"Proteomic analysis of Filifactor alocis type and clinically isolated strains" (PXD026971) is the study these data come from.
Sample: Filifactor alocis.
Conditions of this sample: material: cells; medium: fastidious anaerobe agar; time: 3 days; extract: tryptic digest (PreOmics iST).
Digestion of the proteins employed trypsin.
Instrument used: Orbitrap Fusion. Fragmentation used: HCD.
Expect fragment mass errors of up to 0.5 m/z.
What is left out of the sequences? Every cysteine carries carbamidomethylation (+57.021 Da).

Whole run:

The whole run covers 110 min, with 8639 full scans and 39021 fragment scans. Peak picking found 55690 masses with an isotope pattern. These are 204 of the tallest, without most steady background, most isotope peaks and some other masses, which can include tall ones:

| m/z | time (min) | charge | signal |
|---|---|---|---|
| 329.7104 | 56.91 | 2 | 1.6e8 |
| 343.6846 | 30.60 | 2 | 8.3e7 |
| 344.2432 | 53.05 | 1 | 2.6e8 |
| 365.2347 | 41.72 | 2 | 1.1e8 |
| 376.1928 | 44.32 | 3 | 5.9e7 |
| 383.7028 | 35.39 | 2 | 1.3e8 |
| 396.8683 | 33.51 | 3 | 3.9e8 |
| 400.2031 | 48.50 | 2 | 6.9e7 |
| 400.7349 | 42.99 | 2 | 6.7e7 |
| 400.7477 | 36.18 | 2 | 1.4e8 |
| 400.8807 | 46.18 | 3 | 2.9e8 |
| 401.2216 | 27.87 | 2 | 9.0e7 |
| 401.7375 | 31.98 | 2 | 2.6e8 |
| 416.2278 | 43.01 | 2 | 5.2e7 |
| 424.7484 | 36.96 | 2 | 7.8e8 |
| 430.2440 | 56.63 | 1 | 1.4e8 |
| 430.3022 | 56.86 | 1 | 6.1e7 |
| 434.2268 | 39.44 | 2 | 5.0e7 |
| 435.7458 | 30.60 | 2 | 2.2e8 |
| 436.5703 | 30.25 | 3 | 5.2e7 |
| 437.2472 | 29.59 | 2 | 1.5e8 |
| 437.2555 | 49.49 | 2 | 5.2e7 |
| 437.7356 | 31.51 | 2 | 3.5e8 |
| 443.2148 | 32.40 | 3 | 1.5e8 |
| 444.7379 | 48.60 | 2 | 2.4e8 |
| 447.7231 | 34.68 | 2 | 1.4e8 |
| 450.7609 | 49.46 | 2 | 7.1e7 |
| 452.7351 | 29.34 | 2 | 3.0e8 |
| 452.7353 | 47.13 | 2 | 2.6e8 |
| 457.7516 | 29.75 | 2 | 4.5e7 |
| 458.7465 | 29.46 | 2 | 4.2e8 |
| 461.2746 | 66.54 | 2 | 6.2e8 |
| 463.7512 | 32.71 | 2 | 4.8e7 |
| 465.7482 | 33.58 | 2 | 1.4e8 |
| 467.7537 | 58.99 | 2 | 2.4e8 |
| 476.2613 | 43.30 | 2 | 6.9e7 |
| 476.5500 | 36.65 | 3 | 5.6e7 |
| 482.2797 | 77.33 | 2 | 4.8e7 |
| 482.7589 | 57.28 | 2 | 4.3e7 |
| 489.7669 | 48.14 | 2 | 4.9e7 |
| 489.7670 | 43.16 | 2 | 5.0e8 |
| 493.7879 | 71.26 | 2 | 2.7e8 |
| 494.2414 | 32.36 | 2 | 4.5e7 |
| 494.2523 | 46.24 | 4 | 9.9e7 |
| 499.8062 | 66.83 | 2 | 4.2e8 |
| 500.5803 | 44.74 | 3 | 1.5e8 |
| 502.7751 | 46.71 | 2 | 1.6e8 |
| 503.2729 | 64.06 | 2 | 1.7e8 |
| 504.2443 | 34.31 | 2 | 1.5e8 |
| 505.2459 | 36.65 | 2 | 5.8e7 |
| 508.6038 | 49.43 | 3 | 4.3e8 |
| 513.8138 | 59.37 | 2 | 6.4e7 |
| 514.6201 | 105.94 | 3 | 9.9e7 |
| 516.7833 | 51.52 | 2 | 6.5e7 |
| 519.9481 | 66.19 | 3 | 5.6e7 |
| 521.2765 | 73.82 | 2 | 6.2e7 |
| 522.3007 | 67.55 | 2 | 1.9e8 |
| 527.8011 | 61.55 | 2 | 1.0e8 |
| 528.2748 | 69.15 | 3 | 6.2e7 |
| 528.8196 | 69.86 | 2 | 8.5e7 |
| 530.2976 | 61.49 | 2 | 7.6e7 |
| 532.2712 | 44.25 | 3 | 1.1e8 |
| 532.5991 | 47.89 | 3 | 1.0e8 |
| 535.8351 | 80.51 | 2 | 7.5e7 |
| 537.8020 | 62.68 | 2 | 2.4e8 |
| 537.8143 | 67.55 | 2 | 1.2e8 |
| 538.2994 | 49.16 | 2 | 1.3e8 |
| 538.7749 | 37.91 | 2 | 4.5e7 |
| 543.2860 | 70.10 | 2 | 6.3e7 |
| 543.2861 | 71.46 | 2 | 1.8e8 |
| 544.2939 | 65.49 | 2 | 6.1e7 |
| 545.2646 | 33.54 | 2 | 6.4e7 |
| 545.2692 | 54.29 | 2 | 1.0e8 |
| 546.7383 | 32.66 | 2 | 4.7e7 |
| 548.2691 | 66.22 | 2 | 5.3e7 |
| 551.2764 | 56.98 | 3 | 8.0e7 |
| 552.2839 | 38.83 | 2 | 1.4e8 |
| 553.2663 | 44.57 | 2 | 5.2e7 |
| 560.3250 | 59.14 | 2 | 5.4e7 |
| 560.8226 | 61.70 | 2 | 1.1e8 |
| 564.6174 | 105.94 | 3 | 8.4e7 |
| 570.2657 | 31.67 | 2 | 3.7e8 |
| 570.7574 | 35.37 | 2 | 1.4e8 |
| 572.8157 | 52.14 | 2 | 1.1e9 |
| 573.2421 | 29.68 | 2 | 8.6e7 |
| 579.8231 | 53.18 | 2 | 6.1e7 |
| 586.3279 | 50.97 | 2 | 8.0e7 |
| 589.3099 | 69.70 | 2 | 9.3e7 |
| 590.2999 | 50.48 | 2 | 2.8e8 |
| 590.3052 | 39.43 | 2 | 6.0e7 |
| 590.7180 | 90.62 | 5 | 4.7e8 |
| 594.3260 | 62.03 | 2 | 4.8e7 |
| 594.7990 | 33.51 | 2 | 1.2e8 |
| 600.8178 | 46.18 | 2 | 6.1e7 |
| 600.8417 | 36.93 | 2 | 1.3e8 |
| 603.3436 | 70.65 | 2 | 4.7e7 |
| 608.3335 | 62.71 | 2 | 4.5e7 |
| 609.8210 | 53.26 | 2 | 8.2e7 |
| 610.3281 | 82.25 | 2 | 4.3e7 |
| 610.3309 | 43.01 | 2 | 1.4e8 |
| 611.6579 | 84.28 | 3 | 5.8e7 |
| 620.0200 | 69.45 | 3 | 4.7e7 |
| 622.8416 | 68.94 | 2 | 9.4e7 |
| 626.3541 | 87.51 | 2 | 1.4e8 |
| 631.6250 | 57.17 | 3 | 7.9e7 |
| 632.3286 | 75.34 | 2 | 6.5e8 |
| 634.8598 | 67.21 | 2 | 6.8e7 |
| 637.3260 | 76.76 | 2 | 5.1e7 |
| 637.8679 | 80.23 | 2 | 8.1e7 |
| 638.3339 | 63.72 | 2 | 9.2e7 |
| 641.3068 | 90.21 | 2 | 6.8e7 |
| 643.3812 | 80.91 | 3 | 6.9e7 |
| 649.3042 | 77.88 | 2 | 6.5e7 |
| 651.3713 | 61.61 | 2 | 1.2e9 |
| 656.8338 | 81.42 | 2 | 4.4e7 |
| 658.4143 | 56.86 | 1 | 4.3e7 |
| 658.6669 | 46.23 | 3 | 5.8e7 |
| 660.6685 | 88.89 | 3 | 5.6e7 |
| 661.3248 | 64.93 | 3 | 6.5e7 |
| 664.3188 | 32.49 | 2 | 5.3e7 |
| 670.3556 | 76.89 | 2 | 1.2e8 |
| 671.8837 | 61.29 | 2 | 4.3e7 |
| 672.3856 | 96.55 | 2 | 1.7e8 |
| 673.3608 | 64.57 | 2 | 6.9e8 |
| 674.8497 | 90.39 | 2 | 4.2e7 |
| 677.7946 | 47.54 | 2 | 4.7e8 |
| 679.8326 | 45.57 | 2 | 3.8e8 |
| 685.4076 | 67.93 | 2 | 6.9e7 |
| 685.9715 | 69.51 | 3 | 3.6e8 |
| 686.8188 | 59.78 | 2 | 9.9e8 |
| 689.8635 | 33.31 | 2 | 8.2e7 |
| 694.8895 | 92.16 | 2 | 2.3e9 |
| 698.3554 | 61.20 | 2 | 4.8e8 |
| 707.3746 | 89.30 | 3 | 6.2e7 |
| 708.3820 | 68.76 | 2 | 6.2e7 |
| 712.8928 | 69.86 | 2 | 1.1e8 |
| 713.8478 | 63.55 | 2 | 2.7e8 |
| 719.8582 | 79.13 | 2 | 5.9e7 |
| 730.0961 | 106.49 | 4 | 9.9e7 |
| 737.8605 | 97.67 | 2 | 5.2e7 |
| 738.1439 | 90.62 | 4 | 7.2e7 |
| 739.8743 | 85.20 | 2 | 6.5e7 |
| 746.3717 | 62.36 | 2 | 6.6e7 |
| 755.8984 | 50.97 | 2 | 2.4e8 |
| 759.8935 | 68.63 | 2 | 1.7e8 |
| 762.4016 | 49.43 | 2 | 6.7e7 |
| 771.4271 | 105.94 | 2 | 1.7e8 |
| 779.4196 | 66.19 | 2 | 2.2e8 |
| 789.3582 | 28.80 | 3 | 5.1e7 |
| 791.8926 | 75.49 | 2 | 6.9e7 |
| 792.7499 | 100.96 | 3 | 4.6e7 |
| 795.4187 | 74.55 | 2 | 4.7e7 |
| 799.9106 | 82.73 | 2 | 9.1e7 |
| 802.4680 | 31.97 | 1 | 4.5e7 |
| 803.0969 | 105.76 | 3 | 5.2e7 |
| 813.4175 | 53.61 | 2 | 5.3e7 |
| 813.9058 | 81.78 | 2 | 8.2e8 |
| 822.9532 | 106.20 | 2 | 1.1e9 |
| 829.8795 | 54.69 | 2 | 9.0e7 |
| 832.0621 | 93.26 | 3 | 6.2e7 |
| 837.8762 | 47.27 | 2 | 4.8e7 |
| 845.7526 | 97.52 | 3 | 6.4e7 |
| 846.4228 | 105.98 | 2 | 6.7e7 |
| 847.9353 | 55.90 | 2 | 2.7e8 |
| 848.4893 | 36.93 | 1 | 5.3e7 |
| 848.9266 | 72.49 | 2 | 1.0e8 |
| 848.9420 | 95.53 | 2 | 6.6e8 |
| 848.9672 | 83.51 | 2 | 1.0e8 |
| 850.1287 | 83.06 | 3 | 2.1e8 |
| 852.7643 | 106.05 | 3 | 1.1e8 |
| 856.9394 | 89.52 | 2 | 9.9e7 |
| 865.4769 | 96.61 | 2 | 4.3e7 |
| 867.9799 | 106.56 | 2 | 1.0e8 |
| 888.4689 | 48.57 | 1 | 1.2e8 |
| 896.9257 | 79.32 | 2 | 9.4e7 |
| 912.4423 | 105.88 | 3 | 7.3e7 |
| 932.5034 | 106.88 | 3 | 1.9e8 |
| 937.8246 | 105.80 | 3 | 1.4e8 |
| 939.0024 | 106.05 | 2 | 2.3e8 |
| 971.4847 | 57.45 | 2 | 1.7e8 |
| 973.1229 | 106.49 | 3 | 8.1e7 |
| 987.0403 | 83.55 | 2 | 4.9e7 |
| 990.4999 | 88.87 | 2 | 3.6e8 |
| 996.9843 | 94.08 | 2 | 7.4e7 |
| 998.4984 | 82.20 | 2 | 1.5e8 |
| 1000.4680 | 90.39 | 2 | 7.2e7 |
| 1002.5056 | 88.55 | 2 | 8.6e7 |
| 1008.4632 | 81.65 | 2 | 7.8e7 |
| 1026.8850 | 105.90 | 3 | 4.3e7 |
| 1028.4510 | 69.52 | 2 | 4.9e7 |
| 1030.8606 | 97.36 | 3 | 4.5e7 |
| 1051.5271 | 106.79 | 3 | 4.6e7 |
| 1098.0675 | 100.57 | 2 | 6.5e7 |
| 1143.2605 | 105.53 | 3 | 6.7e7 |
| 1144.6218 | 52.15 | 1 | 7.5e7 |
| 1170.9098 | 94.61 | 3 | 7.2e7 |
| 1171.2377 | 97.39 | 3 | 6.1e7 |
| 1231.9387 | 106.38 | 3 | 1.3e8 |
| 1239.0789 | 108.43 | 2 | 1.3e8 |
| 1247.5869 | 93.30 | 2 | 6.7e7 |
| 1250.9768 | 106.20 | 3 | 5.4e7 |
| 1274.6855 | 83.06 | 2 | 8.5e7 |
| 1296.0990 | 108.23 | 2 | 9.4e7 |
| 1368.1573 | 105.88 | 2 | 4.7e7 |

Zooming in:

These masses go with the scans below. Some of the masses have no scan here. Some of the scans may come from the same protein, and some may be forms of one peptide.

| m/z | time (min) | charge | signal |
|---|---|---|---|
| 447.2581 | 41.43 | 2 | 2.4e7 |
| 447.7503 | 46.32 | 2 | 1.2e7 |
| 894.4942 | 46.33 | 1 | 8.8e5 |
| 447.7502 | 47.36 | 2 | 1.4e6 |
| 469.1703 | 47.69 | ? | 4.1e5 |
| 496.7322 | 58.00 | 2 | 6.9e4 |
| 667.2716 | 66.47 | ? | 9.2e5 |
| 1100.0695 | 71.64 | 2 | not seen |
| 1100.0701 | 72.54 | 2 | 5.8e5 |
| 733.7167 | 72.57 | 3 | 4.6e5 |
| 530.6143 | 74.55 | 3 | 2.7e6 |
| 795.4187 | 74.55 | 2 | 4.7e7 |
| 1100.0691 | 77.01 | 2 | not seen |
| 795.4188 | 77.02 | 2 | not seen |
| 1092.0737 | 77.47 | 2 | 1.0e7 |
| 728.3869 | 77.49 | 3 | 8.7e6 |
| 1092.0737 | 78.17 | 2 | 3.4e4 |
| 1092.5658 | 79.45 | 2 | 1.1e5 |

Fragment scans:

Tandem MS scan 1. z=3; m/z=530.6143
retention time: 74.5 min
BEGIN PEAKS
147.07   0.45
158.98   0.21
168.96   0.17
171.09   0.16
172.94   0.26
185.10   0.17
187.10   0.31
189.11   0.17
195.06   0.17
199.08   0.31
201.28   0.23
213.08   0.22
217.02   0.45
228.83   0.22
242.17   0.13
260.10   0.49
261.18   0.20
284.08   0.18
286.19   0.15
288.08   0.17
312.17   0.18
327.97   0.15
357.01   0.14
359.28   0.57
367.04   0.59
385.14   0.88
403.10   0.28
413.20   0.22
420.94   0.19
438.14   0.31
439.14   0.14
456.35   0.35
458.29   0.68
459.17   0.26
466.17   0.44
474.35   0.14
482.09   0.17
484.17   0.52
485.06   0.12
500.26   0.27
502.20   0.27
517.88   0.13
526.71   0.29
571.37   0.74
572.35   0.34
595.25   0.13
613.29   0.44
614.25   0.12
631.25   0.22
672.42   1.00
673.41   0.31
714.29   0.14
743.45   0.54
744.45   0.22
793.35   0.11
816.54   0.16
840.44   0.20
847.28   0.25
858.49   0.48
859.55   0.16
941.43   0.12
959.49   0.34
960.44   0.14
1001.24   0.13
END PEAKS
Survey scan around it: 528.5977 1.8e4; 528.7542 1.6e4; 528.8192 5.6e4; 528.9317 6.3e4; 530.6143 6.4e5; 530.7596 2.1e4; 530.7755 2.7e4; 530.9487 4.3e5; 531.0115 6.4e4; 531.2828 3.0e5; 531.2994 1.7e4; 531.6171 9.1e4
Ion assignments: y6 672.42 | b4-H2O 385.14 | y5 571.37 | y4 458.29 | b7++ 367.04 | y3 359.28 | y7 743.45 | b5-H2O 484.17 | y2 260.10 | y8 858.49 | y1 147.07 | y9 959.49 | y5 M+1 572.35 | b2 187.10 | y6 M+1 673.41 | b4 403.10 | b5 502.20 | y4 M+1 459.17 | b8 847.28 | y7 M+1 744.45 | b6 631.25 | a2 158.98 | y8-H2O 840.44 | b3-H2O 284.08 | y8 M+1 859.55 | y5++ 286.19 | y9 M+1 960.44 | b7-H2O 714.29 | y2-H2O 242.17 | b5-H2O M+1 485.06
First choice: EGDTVETDATLVVLK (99%)
Protein: Glutaconyl-CoA decarboxylase subunit gamma (HMPREF0389_01467, D6GTM9)

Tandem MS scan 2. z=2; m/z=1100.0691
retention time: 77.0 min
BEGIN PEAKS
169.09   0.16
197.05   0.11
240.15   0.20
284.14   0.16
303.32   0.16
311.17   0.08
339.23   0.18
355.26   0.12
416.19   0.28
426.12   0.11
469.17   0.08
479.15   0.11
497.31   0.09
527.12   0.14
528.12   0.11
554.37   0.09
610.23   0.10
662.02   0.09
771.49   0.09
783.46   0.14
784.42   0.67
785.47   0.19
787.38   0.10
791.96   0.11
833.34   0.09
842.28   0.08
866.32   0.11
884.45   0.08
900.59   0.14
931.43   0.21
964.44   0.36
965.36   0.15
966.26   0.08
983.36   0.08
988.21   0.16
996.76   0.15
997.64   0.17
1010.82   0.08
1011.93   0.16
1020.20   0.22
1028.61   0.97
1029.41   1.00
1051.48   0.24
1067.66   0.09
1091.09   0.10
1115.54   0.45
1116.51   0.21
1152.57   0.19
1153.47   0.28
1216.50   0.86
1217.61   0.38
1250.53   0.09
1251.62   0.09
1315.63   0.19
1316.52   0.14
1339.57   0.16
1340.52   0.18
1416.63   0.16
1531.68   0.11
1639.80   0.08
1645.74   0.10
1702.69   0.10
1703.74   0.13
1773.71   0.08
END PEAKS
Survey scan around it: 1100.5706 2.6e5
Ion assignments: y21++ 1029.41 | y10 1028.61 | y12 1216.50 | y8 784.42 | y11 1115.54 | y12 M+1 1217.61 | y4 416.19 | b13-H2O 1153.47 | y21-H2O++ 1020.20 | y11 M+1 1116.51 | y9 931.43 | b3 240.15 | y13 1315.63 | y8 M+1 785.47 | b4 339.23 | y3 303.32 | y14 1416.63 | y13 M+1 1316.52 | b9 783.46 | y17 M+1 1703.74 | b6-H2O 479.15 | b10-H2O 866.32 | b5 426.12 | prec-H2O++ 1091.09 | y17 1702.69 | y16 1645.74 | b6 497.31 | b14-H2O 1250.53 | b7 554.37 | a6 469.17 | y18 1773.71 | a4 311.17 | b11 983.36 | b10 884.45
First choice: AAPVSAGDNTVTSPM(+15.99)PGTILGVK (99%)
Protein: Glutaconyl-CoA decarboxylase subunit gamma (HMPREF0389_01467, D6GTM9)

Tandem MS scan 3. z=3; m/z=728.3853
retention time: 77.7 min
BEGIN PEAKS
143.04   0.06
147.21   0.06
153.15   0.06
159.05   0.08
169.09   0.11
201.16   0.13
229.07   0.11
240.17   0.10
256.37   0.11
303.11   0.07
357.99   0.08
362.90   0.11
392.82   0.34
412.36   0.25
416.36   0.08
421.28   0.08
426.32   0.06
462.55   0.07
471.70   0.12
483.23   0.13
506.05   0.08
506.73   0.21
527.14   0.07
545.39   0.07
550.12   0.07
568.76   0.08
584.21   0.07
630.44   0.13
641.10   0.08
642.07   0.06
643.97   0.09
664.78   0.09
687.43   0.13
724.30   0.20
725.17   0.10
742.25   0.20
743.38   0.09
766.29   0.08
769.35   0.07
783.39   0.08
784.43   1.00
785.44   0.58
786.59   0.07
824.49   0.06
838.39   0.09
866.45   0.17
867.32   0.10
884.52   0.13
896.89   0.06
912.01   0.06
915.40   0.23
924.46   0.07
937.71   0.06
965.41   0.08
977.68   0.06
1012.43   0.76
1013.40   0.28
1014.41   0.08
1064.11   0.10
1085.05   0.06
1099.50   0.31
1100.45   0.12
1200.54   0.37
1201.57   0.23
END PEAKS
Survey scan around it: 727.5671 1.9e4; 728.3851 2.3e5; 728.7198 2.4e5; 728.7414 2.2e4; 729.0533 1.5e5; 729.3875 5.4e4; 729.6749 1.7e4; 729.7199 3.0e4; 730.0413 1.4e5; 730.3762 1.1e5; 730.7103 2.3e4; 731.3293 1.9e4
Relative to scan 2, this peptide measures about 15.99 Da lighter. Recurring here: scan 2's b3, b5, b9, y3, y4 and y8. Shifted by that mass: scan 2's y9 to 915.40, y10 to 1012.43, y11 to 1099.50, y12 to 1200.54.
Ion assignments: y8 784.43 | y10 1012.43 | y8 M+1 785.44 | y12 1200.54 | y8++ 392.82 | y11 1099.50 | y10 M+1 1013.40 | y12 M+1 1201.57 | y9 915.40 | y10++ 506.73 | b10-H2O 866.45 | y7 687.43 | b19++ or b10 884.52 | y6 630.44 | b11-H2O++ 483.23 | y11 M+1 1100.45 | y2-NH3 229.07 | b3 240.17 | b11-H2O 965.41 | b9 783.39 | y4 416.36 | y3 303.11 | y11++ 550.12 | y1 147.21 | b2 143.04 | b5 426.32
First choice: AAPVSAGDNTVTSPMPGTILGVK (99%)
Protein: Glutaconyl-CoA decarboxylase subunit gamma (HMPREF0389_01467, D6GTM9)

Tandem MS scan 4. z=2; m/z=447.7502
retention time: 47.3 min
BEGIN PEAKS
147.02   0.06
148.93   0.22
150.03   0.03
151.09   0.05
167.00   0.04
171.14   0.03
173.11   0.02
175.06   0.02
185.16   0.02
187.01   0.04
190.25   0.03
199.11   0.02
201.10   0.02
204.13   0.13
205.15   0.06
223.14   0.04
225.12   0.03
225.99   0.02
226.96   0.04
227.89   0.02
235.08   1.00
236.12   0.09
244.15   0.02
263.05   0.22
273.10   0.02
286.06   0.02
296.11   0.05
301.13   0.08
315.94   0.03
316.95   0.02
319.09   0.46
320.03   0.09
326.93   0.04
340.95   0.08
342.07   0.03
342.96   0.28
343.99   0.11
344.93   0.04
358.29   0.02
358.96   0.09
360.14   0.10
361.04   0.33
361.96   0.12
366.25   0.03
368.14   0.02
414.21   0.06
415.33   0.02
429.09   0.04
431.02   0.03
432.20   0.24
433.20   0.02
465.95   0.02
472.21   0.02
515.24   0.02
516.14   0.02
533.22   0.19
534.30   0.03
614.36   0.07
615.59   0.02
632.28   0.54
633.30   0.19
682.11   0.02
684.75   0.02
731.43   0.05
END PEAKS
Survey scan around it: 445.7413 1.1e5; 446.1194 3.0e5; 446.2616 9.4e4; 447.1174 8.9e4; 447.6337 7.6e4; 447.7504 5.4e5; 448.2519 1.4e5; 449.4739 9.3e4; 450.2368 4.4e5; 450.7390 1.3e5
Ion assignments: a2 235.08 | y6 632.28 | y3 319.09 | y4 432.20 | b2 263.05 | y5 533.22 | y6 M+1 633.30 | y2 204.13 | y3-H2O 301.13 | y6-H2O 614.36 | y4-H2O 414.21 | y1 147.02 | y2-NH3 187.01 | y5 M+1 534.30 | y4-H2O M+1 415.33 | y4 M+1 433.20 | y5-H2O 515.24
First choice: YVVTIN(+0.98)GK (95%)
Protein: Glutaconyl-CoA decarboxylase subunit gamma (HMPREF0389_01467, D6GTM9)

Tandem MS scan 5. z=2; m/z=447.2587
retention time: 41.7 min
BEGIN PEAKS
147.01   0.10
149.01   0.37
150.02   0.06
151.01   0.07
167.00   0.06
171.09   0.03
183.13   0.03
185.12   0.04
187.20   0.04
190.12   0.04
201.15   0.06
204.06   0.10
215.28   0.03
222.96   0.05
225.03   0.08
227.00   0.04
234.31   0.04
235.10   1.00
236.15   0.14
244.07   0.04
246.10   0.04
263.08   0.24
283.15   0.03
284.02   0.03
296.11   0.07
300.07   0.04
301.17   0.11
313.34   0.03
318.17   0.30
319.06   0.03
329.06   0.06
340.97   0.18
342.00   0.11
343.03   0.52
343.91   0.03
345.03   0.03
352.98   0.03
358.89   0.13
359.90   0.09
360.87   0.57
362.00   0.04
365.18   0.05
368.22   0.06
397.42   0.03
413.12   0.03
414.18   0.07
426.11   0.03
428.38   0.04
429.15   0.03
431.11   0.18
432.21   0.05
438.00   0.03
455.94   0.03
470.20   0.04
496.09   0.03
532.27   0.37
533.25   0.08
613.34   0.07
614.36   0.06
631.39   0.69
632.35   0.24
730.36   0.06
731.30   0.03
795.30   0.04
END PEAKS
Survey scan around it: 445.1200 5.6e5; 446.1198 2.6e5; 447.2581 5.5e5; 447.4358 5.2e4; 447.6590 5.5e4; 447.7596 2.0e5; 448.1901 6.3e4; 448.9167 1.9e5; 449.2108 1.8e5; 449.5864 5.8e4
Against scan 4, the neutral mass is about 0.98 Da lighter. Shared peaks include scan 4's b2, y1 and y2.
Ion assignments: a2 235.10 | y6 631.39 | y5 532.27 | y3 318.17 | y6 M+1 632.35 | b2 263.08 | y4 431.11 | y3-NH3 301.17 | y2 204.06 | y1 147.01 | y5 M+1 533.25 | y6-H2O 613.34 | y4-NH3 414.18 | y4 M+1 432.21 | y3-H2O 300.07
First choice: YVVTINGK (99%)
Protein: Glutaconyl-CoA decarboxylase subunit gamma (HMPREF0389_01467, D6GTM9)

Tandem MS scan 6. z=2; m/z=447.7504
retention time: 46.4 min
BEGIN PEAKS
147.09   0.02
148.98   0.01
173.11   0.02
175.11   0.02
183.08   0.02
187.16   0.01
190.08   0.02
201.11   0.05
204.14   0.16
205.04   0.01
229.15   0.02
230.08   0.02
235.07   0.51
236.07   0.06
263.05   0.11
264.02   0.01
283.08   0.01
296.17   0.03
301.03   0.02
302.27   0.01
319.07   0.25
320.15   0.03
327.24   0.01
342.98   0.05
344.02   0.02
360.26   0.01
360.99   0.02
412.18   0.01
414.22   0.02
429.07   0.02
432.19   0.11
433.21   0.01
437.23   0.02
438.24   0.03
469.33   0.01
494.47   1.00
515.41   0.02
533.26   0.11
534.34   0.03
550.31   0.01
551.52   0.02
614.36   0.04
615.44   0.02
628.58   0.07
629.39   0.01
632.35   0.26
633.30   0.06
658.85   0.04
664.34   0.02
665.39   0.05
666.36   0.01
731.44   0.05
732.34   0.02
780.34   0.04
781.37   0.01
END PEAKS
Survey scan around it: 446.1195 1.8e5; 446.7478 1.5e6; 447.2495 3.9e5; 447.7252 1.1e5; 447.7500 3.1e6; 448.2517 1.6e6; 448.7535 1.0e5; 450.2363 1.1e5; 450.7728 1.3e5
The same precursor as scan 4. Recurring here: that scan's b2, y1, y2, y3, y4, y5 and y6.
Ion assignments: a2 235.07 | y6 632.35 | y3 319.07 | y2 204.14 | b2 263.05 | y5 533.26 | y4 432.19 | y6 M+1 633.30 | y7 731.44 | y6-H2O 614.36 | y5 M+1 534.34 | y1 147.09 | y3-H2O 301.03 | y4-H2O 414.22 | y7 M+1 732.34 | y6-H2O M+1 615.44 | y4 M+1 433.21
First choice: YVVTIN(+0.98)GK (98%)
Protein: Glutaconyl-CoA decarboxylase subunit gamma (HMPREF0389_01467, D6GTM9)

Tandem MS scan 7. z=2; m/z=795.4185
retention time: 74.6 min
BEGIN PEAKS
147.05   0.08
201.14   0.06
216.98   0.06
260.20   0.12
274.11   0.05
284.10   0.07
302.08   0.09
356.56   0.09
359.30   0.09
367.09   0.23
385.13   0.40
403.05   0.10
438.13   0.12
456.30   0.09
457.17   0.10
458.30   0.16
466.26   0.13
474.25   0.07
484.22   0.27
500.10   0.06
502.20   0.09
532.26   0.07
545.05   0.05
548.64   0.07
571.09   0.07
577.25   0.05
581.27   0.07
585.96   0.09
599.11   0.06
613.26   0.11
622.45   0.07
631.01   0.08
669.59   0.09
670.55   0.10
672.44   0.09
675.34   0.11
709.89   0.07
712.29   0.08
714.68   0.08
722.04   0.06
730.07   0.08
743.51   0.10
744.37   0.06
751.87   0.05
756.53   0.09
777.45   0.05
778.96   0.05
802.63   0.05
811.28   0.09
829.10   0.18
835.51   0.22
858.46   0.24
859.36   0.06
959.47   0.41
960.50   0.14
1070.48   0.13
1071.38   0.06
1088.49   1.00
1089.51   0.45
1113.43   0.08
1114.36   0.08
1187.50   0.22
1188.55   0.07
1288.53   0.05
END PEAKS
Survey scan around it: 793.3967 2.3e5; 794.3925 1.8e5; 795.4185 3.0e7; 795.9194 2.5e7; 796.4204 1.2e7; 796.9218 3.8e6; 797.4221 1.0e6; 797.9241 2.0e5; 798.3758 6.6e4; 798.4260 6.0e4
Same neutral mass as scan 1, in a different charge state and at about the same time. Recurring here: that scan's y1, y2, y3, y4, y6, y7, y8 and y9.
Ion assignments: y10 1088.49 | y10 M+1 1089.51 | y9 959.47 | b4-H2O 385.13 | b5-H2O 484.22 | y8 858.46 | y11 1187.50 | y4 458.30 | y9 M+1 960.50 | y10-H2O 1070.48 | y2 260.20 | b6-H2O 613.26 | b4 403.05 | y7 743.51 | y6 672.44 | b3 302.08 | b5 502.20 | y3 359.30 | y1 147.05 | b11-H2O 1114.36 | b3-H2O 284.10 | a5 474.25 | y11 M+1 1188.55 | y10-H2O M+1 1071.38 | y8 M+1 859.36 | a3 274.11
First choice: EGDTVETDATLVVLK (99%)
Protein: Glutaconyl-CoA decarboxylase subunit gamma (HMPREF0389_01467, D6GTM9)

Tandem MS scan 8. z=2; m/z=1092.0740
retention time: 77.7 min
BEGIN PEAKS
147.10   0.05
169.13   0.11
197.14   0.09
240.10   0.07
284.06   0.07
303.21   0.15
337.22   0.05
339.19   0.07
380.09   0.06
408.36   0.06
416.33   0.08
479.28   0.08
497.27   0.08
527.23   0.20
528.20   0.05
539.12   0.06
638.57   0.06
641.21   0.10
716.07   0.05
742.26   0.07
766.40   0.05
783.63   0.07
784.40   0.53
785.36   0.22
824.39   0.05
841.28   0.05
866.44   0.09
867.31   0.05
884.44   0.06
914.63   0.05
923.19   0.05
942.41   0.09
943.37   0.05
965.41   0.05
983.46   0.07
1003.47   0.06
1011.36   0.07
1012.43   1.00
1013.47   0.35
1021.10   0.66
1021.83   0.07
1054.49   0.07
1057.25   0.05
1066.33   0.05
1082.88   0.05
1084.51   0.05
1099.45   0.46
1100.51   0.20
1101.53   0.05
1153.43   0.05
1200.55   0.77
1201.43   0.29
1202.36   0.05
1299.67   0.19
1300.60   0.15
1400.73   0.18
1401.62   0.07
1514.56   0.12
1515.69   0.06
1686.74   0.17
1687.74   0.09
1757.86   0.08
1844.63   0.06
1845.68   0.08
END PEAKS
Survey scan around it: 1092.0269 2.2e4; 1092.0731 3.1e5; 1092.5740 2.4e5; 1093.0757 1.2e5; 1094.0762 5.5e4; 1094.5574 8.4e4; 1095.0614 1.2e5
Same neutral mass as scan 3, at another charge and at about the same time. Shared peaks include that scan's b3, y1, y3, y4, y8, y10, y11 and y12.
Ion assignments: y10 1012.43 | y12 1200.55 | y21++ 1021.10 | y8 784.40 | y11 1099.45 | y10 M+1 1013.47 | y12 M+1 1201.43 | y8 M+1 785.36 | y11 M+1 1100.51 | y13 1299.67 | y14 1400.73 | y17 1686.74 | y3 303.21 | y13 M+1 1300.60 | y15 1514.56 | a8 641.21 | y17 M+1 1687.74 | b10-H2O 866.44 | b6-H2O 479.28 | y18 1757.86 | y4 416.33 | b6 497.27 | b3 240.10 | b11 983.46 | b4 339.19 | y14 M+1 1401.62 | b10 884.44 | y15 M+1 1515.69 | b11-H2O 965.41 | y19++ 923.19 | b12-H2O 1066.33 | y1 147.10 | b12 1084.51 | prec-H2O++ 1082.88 | b13-H2O 1153.43
First choice: AAPVSAGDNTVTSPMPGTILGVK (99%)
Protein: Glutaconyl-CoA decarboxylase subunit gamma (HMPREF0389_01467, D6GTM9)

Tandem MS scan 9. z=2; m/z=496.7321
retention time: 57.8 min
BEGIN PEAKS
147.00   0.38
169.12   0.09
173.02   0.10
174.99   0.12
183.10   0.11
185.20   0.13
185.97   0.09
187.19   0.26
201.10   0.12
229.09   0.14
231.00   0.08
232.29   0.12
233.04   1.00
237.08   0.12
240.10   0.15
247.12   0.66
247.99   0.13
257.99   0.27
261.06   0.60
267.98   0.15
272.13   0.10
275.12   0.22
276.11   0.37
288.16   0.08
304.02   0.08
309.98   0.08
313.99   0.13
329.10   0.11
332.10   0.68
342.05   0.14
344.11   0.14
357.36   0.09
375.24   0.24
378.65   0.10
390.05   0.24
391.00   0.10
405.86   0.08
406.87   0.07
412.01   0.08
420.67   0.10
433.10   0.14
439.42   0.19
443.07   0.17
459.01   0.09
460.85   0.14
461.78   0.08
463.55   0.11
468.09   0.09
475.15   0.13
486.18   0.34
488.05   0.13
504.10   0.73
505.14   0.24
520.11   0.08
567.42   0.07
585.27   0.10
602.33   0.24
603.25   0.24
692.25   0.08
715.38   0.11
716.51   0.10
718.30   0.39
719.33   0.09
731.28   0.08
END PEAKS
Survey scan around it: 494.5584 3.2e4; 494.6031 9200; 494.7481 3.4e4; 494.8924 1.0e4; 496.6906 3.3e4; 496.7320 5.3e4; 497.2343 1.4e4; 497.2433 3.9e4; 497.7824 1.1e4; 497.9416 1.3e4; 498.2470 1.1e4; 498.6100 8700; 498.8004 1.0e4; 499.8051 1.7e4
Ion assignments: y4 504.10 | a2 247.12 | y6 718.30 | y1 147.00 | y2 276.11 | b2-NH3 257.99 | y4 M+1 505.14 | y5 603.25 | y3 375.24 | b3 390.05 | b2 275.12 | y5-H2O 585.27 | y6 M+1 719.33
First choice: (-17.03)-QYDVEVEK (85%); or something unlisted (15%)
Protein: Glutaconyl-CoA decarboxylase subunit gamma (HMPREF0389_01467, D6GTM9)

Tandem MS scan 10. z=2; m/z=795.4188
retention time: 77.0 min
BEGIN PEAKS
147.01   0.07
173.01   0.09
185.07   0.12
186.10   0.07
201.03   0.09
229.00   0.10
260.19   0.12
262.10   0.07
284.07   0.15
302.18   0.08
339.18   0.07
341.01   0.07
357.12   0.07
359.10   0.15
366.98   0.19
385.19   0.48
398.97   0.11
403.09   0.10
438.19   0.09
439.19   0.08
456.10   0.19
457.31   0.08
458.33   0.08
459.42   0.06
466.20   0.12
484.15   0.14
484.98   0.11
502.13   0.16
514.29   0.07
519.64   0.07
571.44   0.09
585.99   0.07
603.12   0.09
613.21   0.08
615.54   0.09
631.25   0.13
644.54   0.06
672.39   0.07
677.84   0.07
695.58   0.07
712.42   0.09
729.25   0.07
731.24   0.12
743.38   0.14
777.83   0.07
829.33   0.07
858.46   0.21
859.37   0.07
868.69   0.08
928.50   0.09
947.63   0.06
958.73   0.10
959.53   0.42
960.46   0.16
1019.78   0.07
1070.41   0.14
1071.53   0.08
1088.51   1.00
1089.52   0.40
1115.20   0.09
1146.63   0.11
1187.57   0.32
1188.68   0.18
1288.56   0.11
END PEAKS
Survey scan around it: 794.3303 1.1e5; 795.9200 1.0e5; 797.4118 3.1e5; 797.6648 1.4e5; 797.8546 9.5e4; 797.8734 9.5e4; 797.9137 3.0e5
The same precursor as scan 7, but 2 min later. Shared peaks include that scan's y3, y4, y6, y7, y8, y9, y10 and y11.
Ion assignments: y10 1088.51 | b4-H2O 385.19 | y9 959.53 | y10 M+1 1089.52 | y11 1187.57 | y8 858.46 | y11 M+1 1188.68 | b5 502.13 | y9 M+1 960.46 | y3 359.10 | b3-H2O 284.07 | b5-H2O 484.15 | y7 743.38 | b6 631.25 | y2 260.19 | y12 1288.56 | b4 403.09 | y5 571.44 | a6 603.12 | y4 458.33 | b6-H2O 613.21 | y1 147.01 | y8 M+1 859.37 | y6 672.39 | b8-H2O 829.33
First choice: EGDTVETDATLVVLK (99%)
Protein: Glutaconyl-CoA decarboxylase subunit gamma (HMPREF0389_01467, D6GTM9)

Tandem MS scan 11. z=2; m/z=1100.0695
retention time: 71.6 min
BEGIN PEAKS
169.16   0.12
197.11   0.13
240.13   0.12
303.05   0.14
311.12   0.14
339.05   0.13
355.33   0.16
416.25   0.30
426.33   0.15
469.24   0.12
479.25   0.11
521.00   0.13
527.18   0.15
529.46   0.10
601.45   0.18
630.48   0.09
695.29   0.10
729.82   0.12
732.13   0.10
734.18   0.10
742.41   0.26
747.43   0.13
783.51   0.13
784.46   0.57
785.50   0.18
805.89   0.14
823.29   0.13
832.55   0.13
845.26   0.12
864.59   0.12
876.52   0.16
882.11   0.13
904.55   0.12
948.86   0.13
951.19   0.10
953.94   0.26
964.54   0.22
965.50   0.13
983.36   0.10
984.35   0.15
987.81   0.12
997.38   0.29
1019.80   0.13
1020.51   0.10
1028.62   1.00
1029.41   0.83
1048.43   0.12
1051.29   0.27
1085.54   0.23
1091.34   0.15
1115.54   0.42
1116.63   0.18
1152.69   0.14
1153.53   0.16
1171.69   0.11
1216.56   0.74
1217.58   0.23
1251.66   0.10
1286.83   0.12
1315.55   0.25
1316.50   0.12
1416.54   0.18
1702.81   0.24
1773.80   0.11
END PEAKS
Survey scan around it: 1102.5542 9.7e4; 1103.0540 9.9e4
Same precursor as scan 2, but 5 min earlier. Shared peaks include that scan's y8, y10, y11, y12, y13, y14, y17 and y18.
Ion assignments: y10 1028.62 | y12 1216.56 | y8 784.46 | y11 1115.54 | y4 416.25 | y13 1315.55 | y17 1702.81 | y12 M+1 1217.58 | y14 1416.54 | y8 M+1 785.50 | y11 M+1 1116.63 | b13-H2O 1153.53 | b5 426.33 | prec-H2O++ 1091.34 | y3 303.05 | a4 311.12 | y16++ 823.29 | b4 339.05 | b9 783.51 | b3 240.13 | y13 M+1 1316.50 | a6 469.24 | b13 1171.69 | b6-H2O 479.25 | y18 1773.80 | b14-NH3 1251.66 | y5 529.46 | b11 983.36 | y6 630.48
First choice: AAPVSAGDNTVTSPM(+15.99)PGTILGVK (99%)
Protein: Glutaconyl-CoA decarboxylase subunit gamma (HMPREF0389_01467, D6GTM9)

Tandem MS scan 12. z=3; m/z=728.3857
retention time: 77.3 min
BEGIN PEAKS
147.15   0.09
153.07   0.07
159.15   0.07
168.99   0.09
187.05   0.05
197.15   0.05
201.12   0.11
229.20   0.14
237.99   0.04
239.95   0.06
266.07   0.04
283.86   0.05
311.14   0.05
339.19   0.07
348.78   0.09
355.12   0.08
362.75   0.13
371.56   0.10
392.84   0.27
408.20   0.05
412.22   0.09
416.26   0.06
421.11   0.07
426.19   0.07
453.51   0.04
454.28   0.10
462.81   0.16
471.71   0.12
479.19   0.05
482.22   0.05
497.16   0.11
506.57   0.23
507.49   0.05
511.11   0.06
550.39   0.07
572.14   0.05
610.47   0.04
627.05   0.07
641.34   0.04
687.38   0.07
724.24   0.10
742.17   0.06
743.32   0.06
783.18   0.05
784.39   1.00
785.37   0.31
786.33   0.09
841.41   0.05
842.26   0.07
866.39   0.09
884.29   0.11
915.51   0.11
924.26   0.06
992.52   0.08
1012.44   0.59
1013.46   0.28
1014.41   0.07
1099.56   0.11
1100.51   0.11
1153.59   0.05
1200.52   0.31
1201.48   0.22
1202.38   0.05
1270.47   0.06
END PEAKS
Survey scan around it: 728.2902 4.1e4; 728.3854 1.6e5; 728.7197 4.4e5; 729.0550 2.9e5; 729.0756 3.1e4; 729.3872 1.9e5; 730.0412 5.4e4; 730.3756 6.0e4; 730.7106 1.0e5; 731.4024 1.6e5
Same precursor as scan 3 and at about the same time. The peaks in common include scan 3's y7, y8, y8++, y9, y10, y11, y11++ and y12.
Ion assignments: y8 784.39 | y10 1012.44 | y12 1200.52 | y8 M+1 785.37 | y10 M+1 1013.46 | y8++ 392.84 | y12 M+1 1201.48 | y11 1099.56 | b6 497.16 | y9 915.51 | b10 884.29 | b10-H2O 866.39 | y1 147.15 | y7 687.38 | y11++ 550.39 | b4 339.19 | b5 426.19 | y4 416.26 | b3 239.95 | b5-H2O 408.20 | a4 311.14 | b6-H2O 479.19 | b9 783.18
First choice: AAPVSAGDNTVTSPMPGTILGVK (99%)
Protein: Glutaconyl-CoA decarboxylase subunit gamma (HMPREF0389_01467, D6GTM9)

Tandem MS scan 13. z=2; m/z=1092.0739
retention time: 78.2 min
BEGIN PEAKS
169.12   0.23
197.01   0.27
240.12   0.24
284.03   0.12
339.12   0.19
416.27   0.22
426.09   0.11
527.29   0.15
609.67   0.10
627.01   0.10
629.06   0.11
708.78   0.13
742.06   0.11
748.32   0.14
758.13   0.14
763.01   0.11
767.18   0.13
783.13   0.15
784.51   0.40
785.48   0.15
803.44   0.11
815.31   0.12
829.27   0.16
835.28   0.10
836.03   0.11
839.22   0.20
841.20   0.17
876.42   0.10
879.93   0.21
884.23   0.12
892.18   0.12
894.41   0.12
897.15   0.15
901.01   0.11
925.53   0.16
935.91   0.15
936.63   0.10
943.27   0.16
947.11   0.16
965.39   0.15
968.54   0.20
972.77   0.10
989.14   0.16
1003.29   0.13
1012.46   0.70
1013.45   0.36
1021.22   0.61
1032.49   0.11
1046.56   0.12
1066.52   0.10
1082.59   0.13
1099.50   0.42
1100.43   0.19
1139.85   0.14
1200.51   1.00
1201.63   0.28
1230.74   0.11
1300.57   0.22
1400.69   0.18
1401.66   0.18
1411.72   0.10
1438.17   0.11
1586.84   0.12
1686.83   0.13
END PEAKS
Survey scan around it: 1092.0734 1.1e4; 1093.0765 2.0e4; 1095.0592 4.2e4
The same precursor as scan 8 and at about the same time. Recurring here: scan 8's y4, y8, y10, y11, y12, y14, y17 and y21++.
Ion assignments: y12 1200.51 | y10 1012.46 | y21++ 1021.22 | y11 1099.50 | y8 784.51 | y10 M+1 1013.45 | y12 M+1 1201.63 | b3 240.12 | y4 416.27 | y11 M+1 1100.43 | b4 339.12 | y14 1400.69 | y14 M+1 1401.66 | y8 M+1 785.48 | b11-H2O 965.39 | b9 783.13 | y15++ 758.13 | y17 1686.83 | b10 884.23 | y16++ 815.31 | b5 426.09 | b12-H2O 1066.52 | y20++ 972.77
First choice: AAPVSAGDNTVTSPMPGTILGVK (99%)
Protein: Glutaconyl-CoA decarboxylase subunit gamma (HMPREF0389_01467, D6GTM9)

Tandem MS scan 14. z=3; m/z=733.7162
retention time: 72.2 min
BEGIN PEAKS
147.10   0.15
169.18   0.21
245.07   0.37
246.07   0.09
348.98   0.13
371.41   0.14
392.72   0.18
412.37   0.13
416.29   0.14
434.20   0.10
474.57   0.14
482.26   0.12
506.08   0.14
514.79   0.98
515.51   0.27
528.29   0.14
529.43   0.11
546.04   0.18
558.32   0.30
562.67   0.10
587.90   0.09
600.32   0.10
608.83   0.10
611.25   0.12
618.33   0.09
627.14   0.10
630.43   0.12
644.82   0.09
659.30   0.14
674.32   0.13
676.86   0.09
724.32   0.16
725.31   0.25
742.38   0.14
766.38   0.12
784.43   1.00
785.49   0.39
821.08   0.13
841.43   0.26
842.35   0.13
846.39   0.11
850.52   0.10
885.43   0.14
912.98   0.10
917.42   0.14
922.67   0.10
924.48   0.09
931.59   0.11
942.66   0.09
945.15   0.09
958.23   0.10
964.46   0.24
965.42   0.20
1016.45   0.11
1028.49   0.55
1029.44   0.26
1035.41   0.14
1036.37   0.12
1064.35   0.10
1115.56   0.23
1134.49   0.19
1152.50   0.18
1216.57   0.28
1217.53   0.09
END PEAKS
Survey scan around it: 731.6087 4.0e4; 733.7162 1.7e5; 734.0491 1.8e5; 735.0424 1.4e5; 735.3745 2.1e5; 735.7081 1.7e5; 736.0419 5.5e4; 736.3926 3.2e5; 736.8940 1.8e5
Same neutral mass as scan 11, at another charge. The peaks in common include that scan's y4, y6, y8, y10, y11 and y12.
Ion assignments: y8 784.43 | y10++ 514.79 | y10 1028.49 | y11++ 558.32 | y12 1216.57 | y10 M+1 1029.44 | y11 1115.56 | y1 147.10 | y4 416.29 | y6 630.43 | y12++ 608.83 | y12 M+1 1217.53
First choice: AAPVSAGDNTVTSPM(+15.99)PGTILGVK (99%)
Protein: Glutaconyl-CoA decarboxylase subunit gamma (HMPREF0389_01467, D6GTM9)

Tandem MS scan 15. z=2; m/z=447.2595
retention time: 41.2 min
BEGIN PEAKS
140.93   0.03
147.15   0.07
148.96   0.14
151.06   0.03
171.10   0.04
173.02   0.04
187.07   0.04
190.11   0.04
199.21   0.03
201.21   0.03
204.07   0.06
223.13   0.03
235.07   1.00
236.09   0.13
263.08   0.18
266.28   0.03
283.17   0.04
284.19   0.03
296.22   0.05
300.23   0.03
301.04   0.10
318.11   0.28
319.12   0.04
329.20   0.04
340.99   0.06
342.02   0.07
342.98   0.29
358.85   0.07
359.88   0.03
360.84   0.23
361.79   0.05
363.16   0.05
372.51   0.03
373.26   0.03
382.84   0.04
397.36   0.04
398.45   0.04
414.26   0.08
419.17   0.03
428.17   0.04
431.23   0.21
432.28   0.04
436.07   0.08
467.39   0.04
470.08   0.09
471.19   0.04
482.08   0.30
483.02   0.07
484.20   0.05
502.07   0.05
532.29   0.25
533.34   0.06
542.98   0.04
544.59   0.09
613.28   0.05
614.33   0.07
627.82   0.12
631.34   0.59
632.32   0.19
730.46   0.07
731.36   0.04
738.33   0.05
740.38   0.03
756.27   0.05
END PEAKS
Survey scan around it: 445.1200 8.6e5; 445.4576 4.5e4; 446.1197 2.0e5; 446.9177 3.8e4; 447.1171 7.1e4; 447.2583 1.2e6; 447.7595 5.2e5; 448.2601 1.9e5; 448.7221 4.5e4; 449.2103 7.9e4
The same precursor as scan 5 and at about the same time. The peaks in common include scan 5's b2, y1, y2, y3, y4, y5 and y6.
Ion assignments: a2 235.07 | y6 631.34 | y3 318.11 | y5 532.29 | y4 431.23 | y6 M+1 632.32 | b2 263.08 | y3-NH3 301.04 | y6-NH3 614.33 | y1 147.15 | y7 730.46 | y2 204.07 | y5 M+1 533.34 | y4 M+1 432.28 | y2-NH3 187.07 | y7 M+1 731.36
First choice: YVVTINGK (99%)
Protein: Glutaconyl-CoA decarboxylase subunit gamma (HMPREF0389_01467, D6GTM9)

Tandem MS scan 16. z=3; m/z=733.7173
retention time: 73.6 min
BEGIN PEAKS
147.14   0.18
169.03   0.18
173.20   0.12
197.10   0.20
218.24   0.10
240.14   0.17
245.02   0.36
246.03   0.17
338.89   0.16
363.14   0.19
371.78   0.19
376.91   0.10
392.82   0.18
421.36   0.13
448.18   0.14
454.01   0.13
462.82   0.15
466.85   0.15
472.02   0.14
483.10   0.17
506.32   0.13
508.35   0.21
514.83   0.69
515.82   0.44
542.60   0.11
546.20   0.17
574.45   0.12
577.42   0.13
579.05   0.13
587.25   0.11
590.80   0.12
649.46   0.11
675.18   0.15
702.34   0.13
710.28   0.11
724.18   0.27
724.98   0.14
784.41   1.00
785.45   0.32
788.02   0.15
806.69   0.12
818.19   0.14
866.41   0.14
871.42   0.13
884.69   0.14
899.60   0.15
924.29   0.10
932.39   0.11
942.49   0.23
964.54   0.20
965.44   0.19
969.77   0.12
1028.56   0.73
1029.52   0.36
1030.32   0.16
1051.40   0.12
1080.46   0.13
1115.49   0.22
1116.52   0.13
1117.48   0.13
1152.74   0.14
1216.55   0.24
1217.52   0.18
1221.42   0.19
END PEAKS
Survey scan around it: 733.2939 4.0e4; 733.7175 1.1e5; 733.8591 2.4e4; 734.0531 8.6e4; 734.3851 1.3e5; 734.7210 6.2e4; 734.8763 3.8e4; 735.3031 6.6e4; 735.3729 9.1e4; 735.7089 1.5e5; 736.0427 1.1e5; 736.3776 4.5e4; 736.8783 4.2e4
The same precursor as scan 14. Shared peaks include that scan's y1, y8, y10, y10++, y11 and y12.
Ion assignments: y8 784.41 | y10 1028.56 | y10++ 514.83 | y10 M+1 1029.52 | y12 1216.55 | y11 1115.49 | y1 147.14 | y12 M+1 1217.52 | b3 240.14 | b10-H2O 866.41 | y11 M+1 1116.52 | b13-H2O++ 577.42 | b12++ 542.60
First choice: AAPVSAGDNTVTSPM(+15.99)PGTILGVK (90%)
Protein: Glutaconyl-CoA decarboxylase subunit gamma (HMPREF0389_01467, D6GTM9)

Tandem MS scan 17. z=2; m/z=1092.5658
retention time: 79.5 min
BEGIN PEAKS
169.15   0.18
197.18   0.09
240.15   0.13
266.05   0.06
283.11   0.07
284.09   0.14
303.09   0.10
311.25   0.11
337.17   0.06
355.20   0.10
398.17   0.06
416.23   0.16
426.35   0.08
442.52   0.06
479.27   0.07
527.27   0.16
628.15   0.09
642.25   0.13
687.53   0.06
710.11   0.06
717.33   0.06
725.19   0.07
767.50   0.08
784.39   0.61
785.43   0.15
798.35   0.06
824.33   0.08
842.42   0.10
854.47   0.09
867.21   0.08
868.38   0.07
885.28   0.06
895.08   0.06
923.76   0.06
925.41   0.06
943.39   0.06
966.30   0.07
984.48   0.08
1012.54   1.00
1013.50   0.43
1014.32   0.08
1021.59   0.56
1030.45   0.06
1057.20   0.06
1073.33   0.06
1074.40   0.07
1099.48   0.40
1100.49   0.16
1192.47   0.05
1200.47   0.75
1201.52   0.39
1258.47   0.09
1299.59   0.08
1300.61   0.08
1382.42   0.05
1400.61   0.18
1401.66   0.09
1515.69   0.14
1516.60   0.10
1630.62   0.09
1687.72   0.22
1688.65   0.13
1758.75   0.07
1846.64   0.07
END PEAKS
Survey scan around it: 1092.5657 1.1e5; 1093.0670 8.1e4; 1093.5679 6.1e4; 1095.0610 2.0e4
Compared with scan 12, the neutral mass is about 0.98 Da heavier. Shared peaks include that scan's b3, b5, y4, y7, y10, y11 and y12.
Ion assignments: y10 1012.54 | y12 1200.47 | y8 or b9 784.39 | y21++ 1021.59 | y10 M+1 1013.50 | y11 1099.48 | y12 M+1 1201.52 | y17 1687.72 | y14 or b15 1400.61 | y11 M+1 1100.49 | y4 416.23 | y15 1515.69 | y17 M+1 1688.65 | b3 240.15 | a4 311.25 | y3 303.09 | y15 M+1 1516.60 | y16 1630.62 | b11 984.48 | b10-H2O 867.21 | b5 426.35 | y8-NH3 or b9-NH3 767.50 | y13 M+1 1300.61 | y13 1299.59 | b11-H2O 966.30 | y18 1758.75 | b6-H2O 479.27 | y7 687.53 | b10 885.28
First choice: AAPVSAGDN(+0.98)TVTSPMPGTILGVK (95%)
Protein: Glutaconyl-CoA decarboxylase subunit gamma (HMPREF0389_01467, D6GTM9)

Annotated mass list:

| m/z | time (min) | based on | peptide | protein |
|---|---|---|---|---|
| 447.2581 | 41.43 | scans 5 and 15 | YVVTINGK | Glutaconyl-CoA decarboxylase subunit gamma (D6GTM9) |
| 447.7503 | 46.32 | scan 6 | YVVTIN(+0.98)GK | Glutaconyl-CoA decarboxylase subunit gamma (D6GTM9) |
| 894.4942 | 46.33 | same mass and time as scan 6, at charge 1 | YVVTIN(+0.98)GK | Glutaconyl-CoA decarboxylase subunit gamma (D6GTM9) |
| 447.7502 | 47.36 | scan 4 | YVVTIN(+0.98)GK | Glutaconyl-CoA decarboxylase subunit gamma (D6GTM9) |
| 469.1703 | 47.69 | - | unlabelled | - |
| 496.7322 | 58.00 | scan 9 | (-17.03)-QYDVEVEK | Glutaconyl-CoA decarboxylase subunit gamma (D6GTM9) |
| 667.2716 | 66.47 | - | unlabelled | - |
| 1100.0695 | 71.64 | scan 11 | AAPVSAGDNTVTSPM(+15.99)PGTILGVK | Glutaconyl-CoA decarboxylase subunit gamma (D6GTM9) |
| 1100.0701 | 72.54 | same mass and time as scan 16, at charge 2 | AAPVSAGDNTVTSPM(+15.99)PGTILGVK | Glutaconyl-CoA decarboxylase subunit gamma (D6GTM9) |
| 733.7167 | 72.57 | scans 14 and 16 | AAPVSAGDNTVTSPM(+15.99)PGTILGVK | Glutaconyl-CoA decarboxylase subunit gamma (D6GTM9) |
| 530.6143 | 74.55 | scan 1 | EGDTVETDATLVVLK | Glutaconyl-CoA decarboxylase subunit gamma (D6GTM9) |
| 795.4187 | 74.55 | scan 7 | EGDTVETDATLVVLK | Glutaconyl-CoA decarboxylase subunit gamma (D6GTM9) |
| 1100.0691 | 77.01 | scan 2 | AAPVSAGDNTVTSPM(+15.99)PGTILGVK | Glutaconyl-CoA decarboxylase subunit gamma (D6GTM9) |
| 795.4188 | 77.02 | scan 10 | EGDTVETDATLVVLK | Glutaconyl-CoA decarboxylase subunit gamma (D6GTM9) |
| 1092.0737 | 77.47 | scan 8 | AAPVSAGDNTVTSPMPGTILGVK | Glutaconyl-CoA decarboxylase subunit gamma (D6GTM9) |
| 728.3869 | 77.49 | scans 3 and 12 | AAPVSAGDNTVTSPMPGTILGVK | Glutaconyl-CoA decarboxylase subunit gamma (D6GTM9) |
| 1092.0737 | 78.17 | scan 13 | AAPVSAGDNTVTSPMPGTILGVK | Glutaconyl-CoA decarboxylase subunit gamma (D6GTM9) |
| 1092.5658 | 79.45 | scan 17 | AAPVSAGDN(+0.98)TVTSPMPGTILGVK | Glutaconyl-CoA decarboxylase subunit gamma (D6GTM9) |

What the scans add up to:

- Scans 1, 2, 3, 4, 5, 6, 7, 8, 9, 10, 11, 12, 13, 14, 15, 16 and 17: 4 peptides of Glutaconyl-CoA decarboxylase subunit gamma (HMPREF0389_01467, D6GTM9). These scans cover residues 21-36, 71-93 and 133-147 of its 147 residues.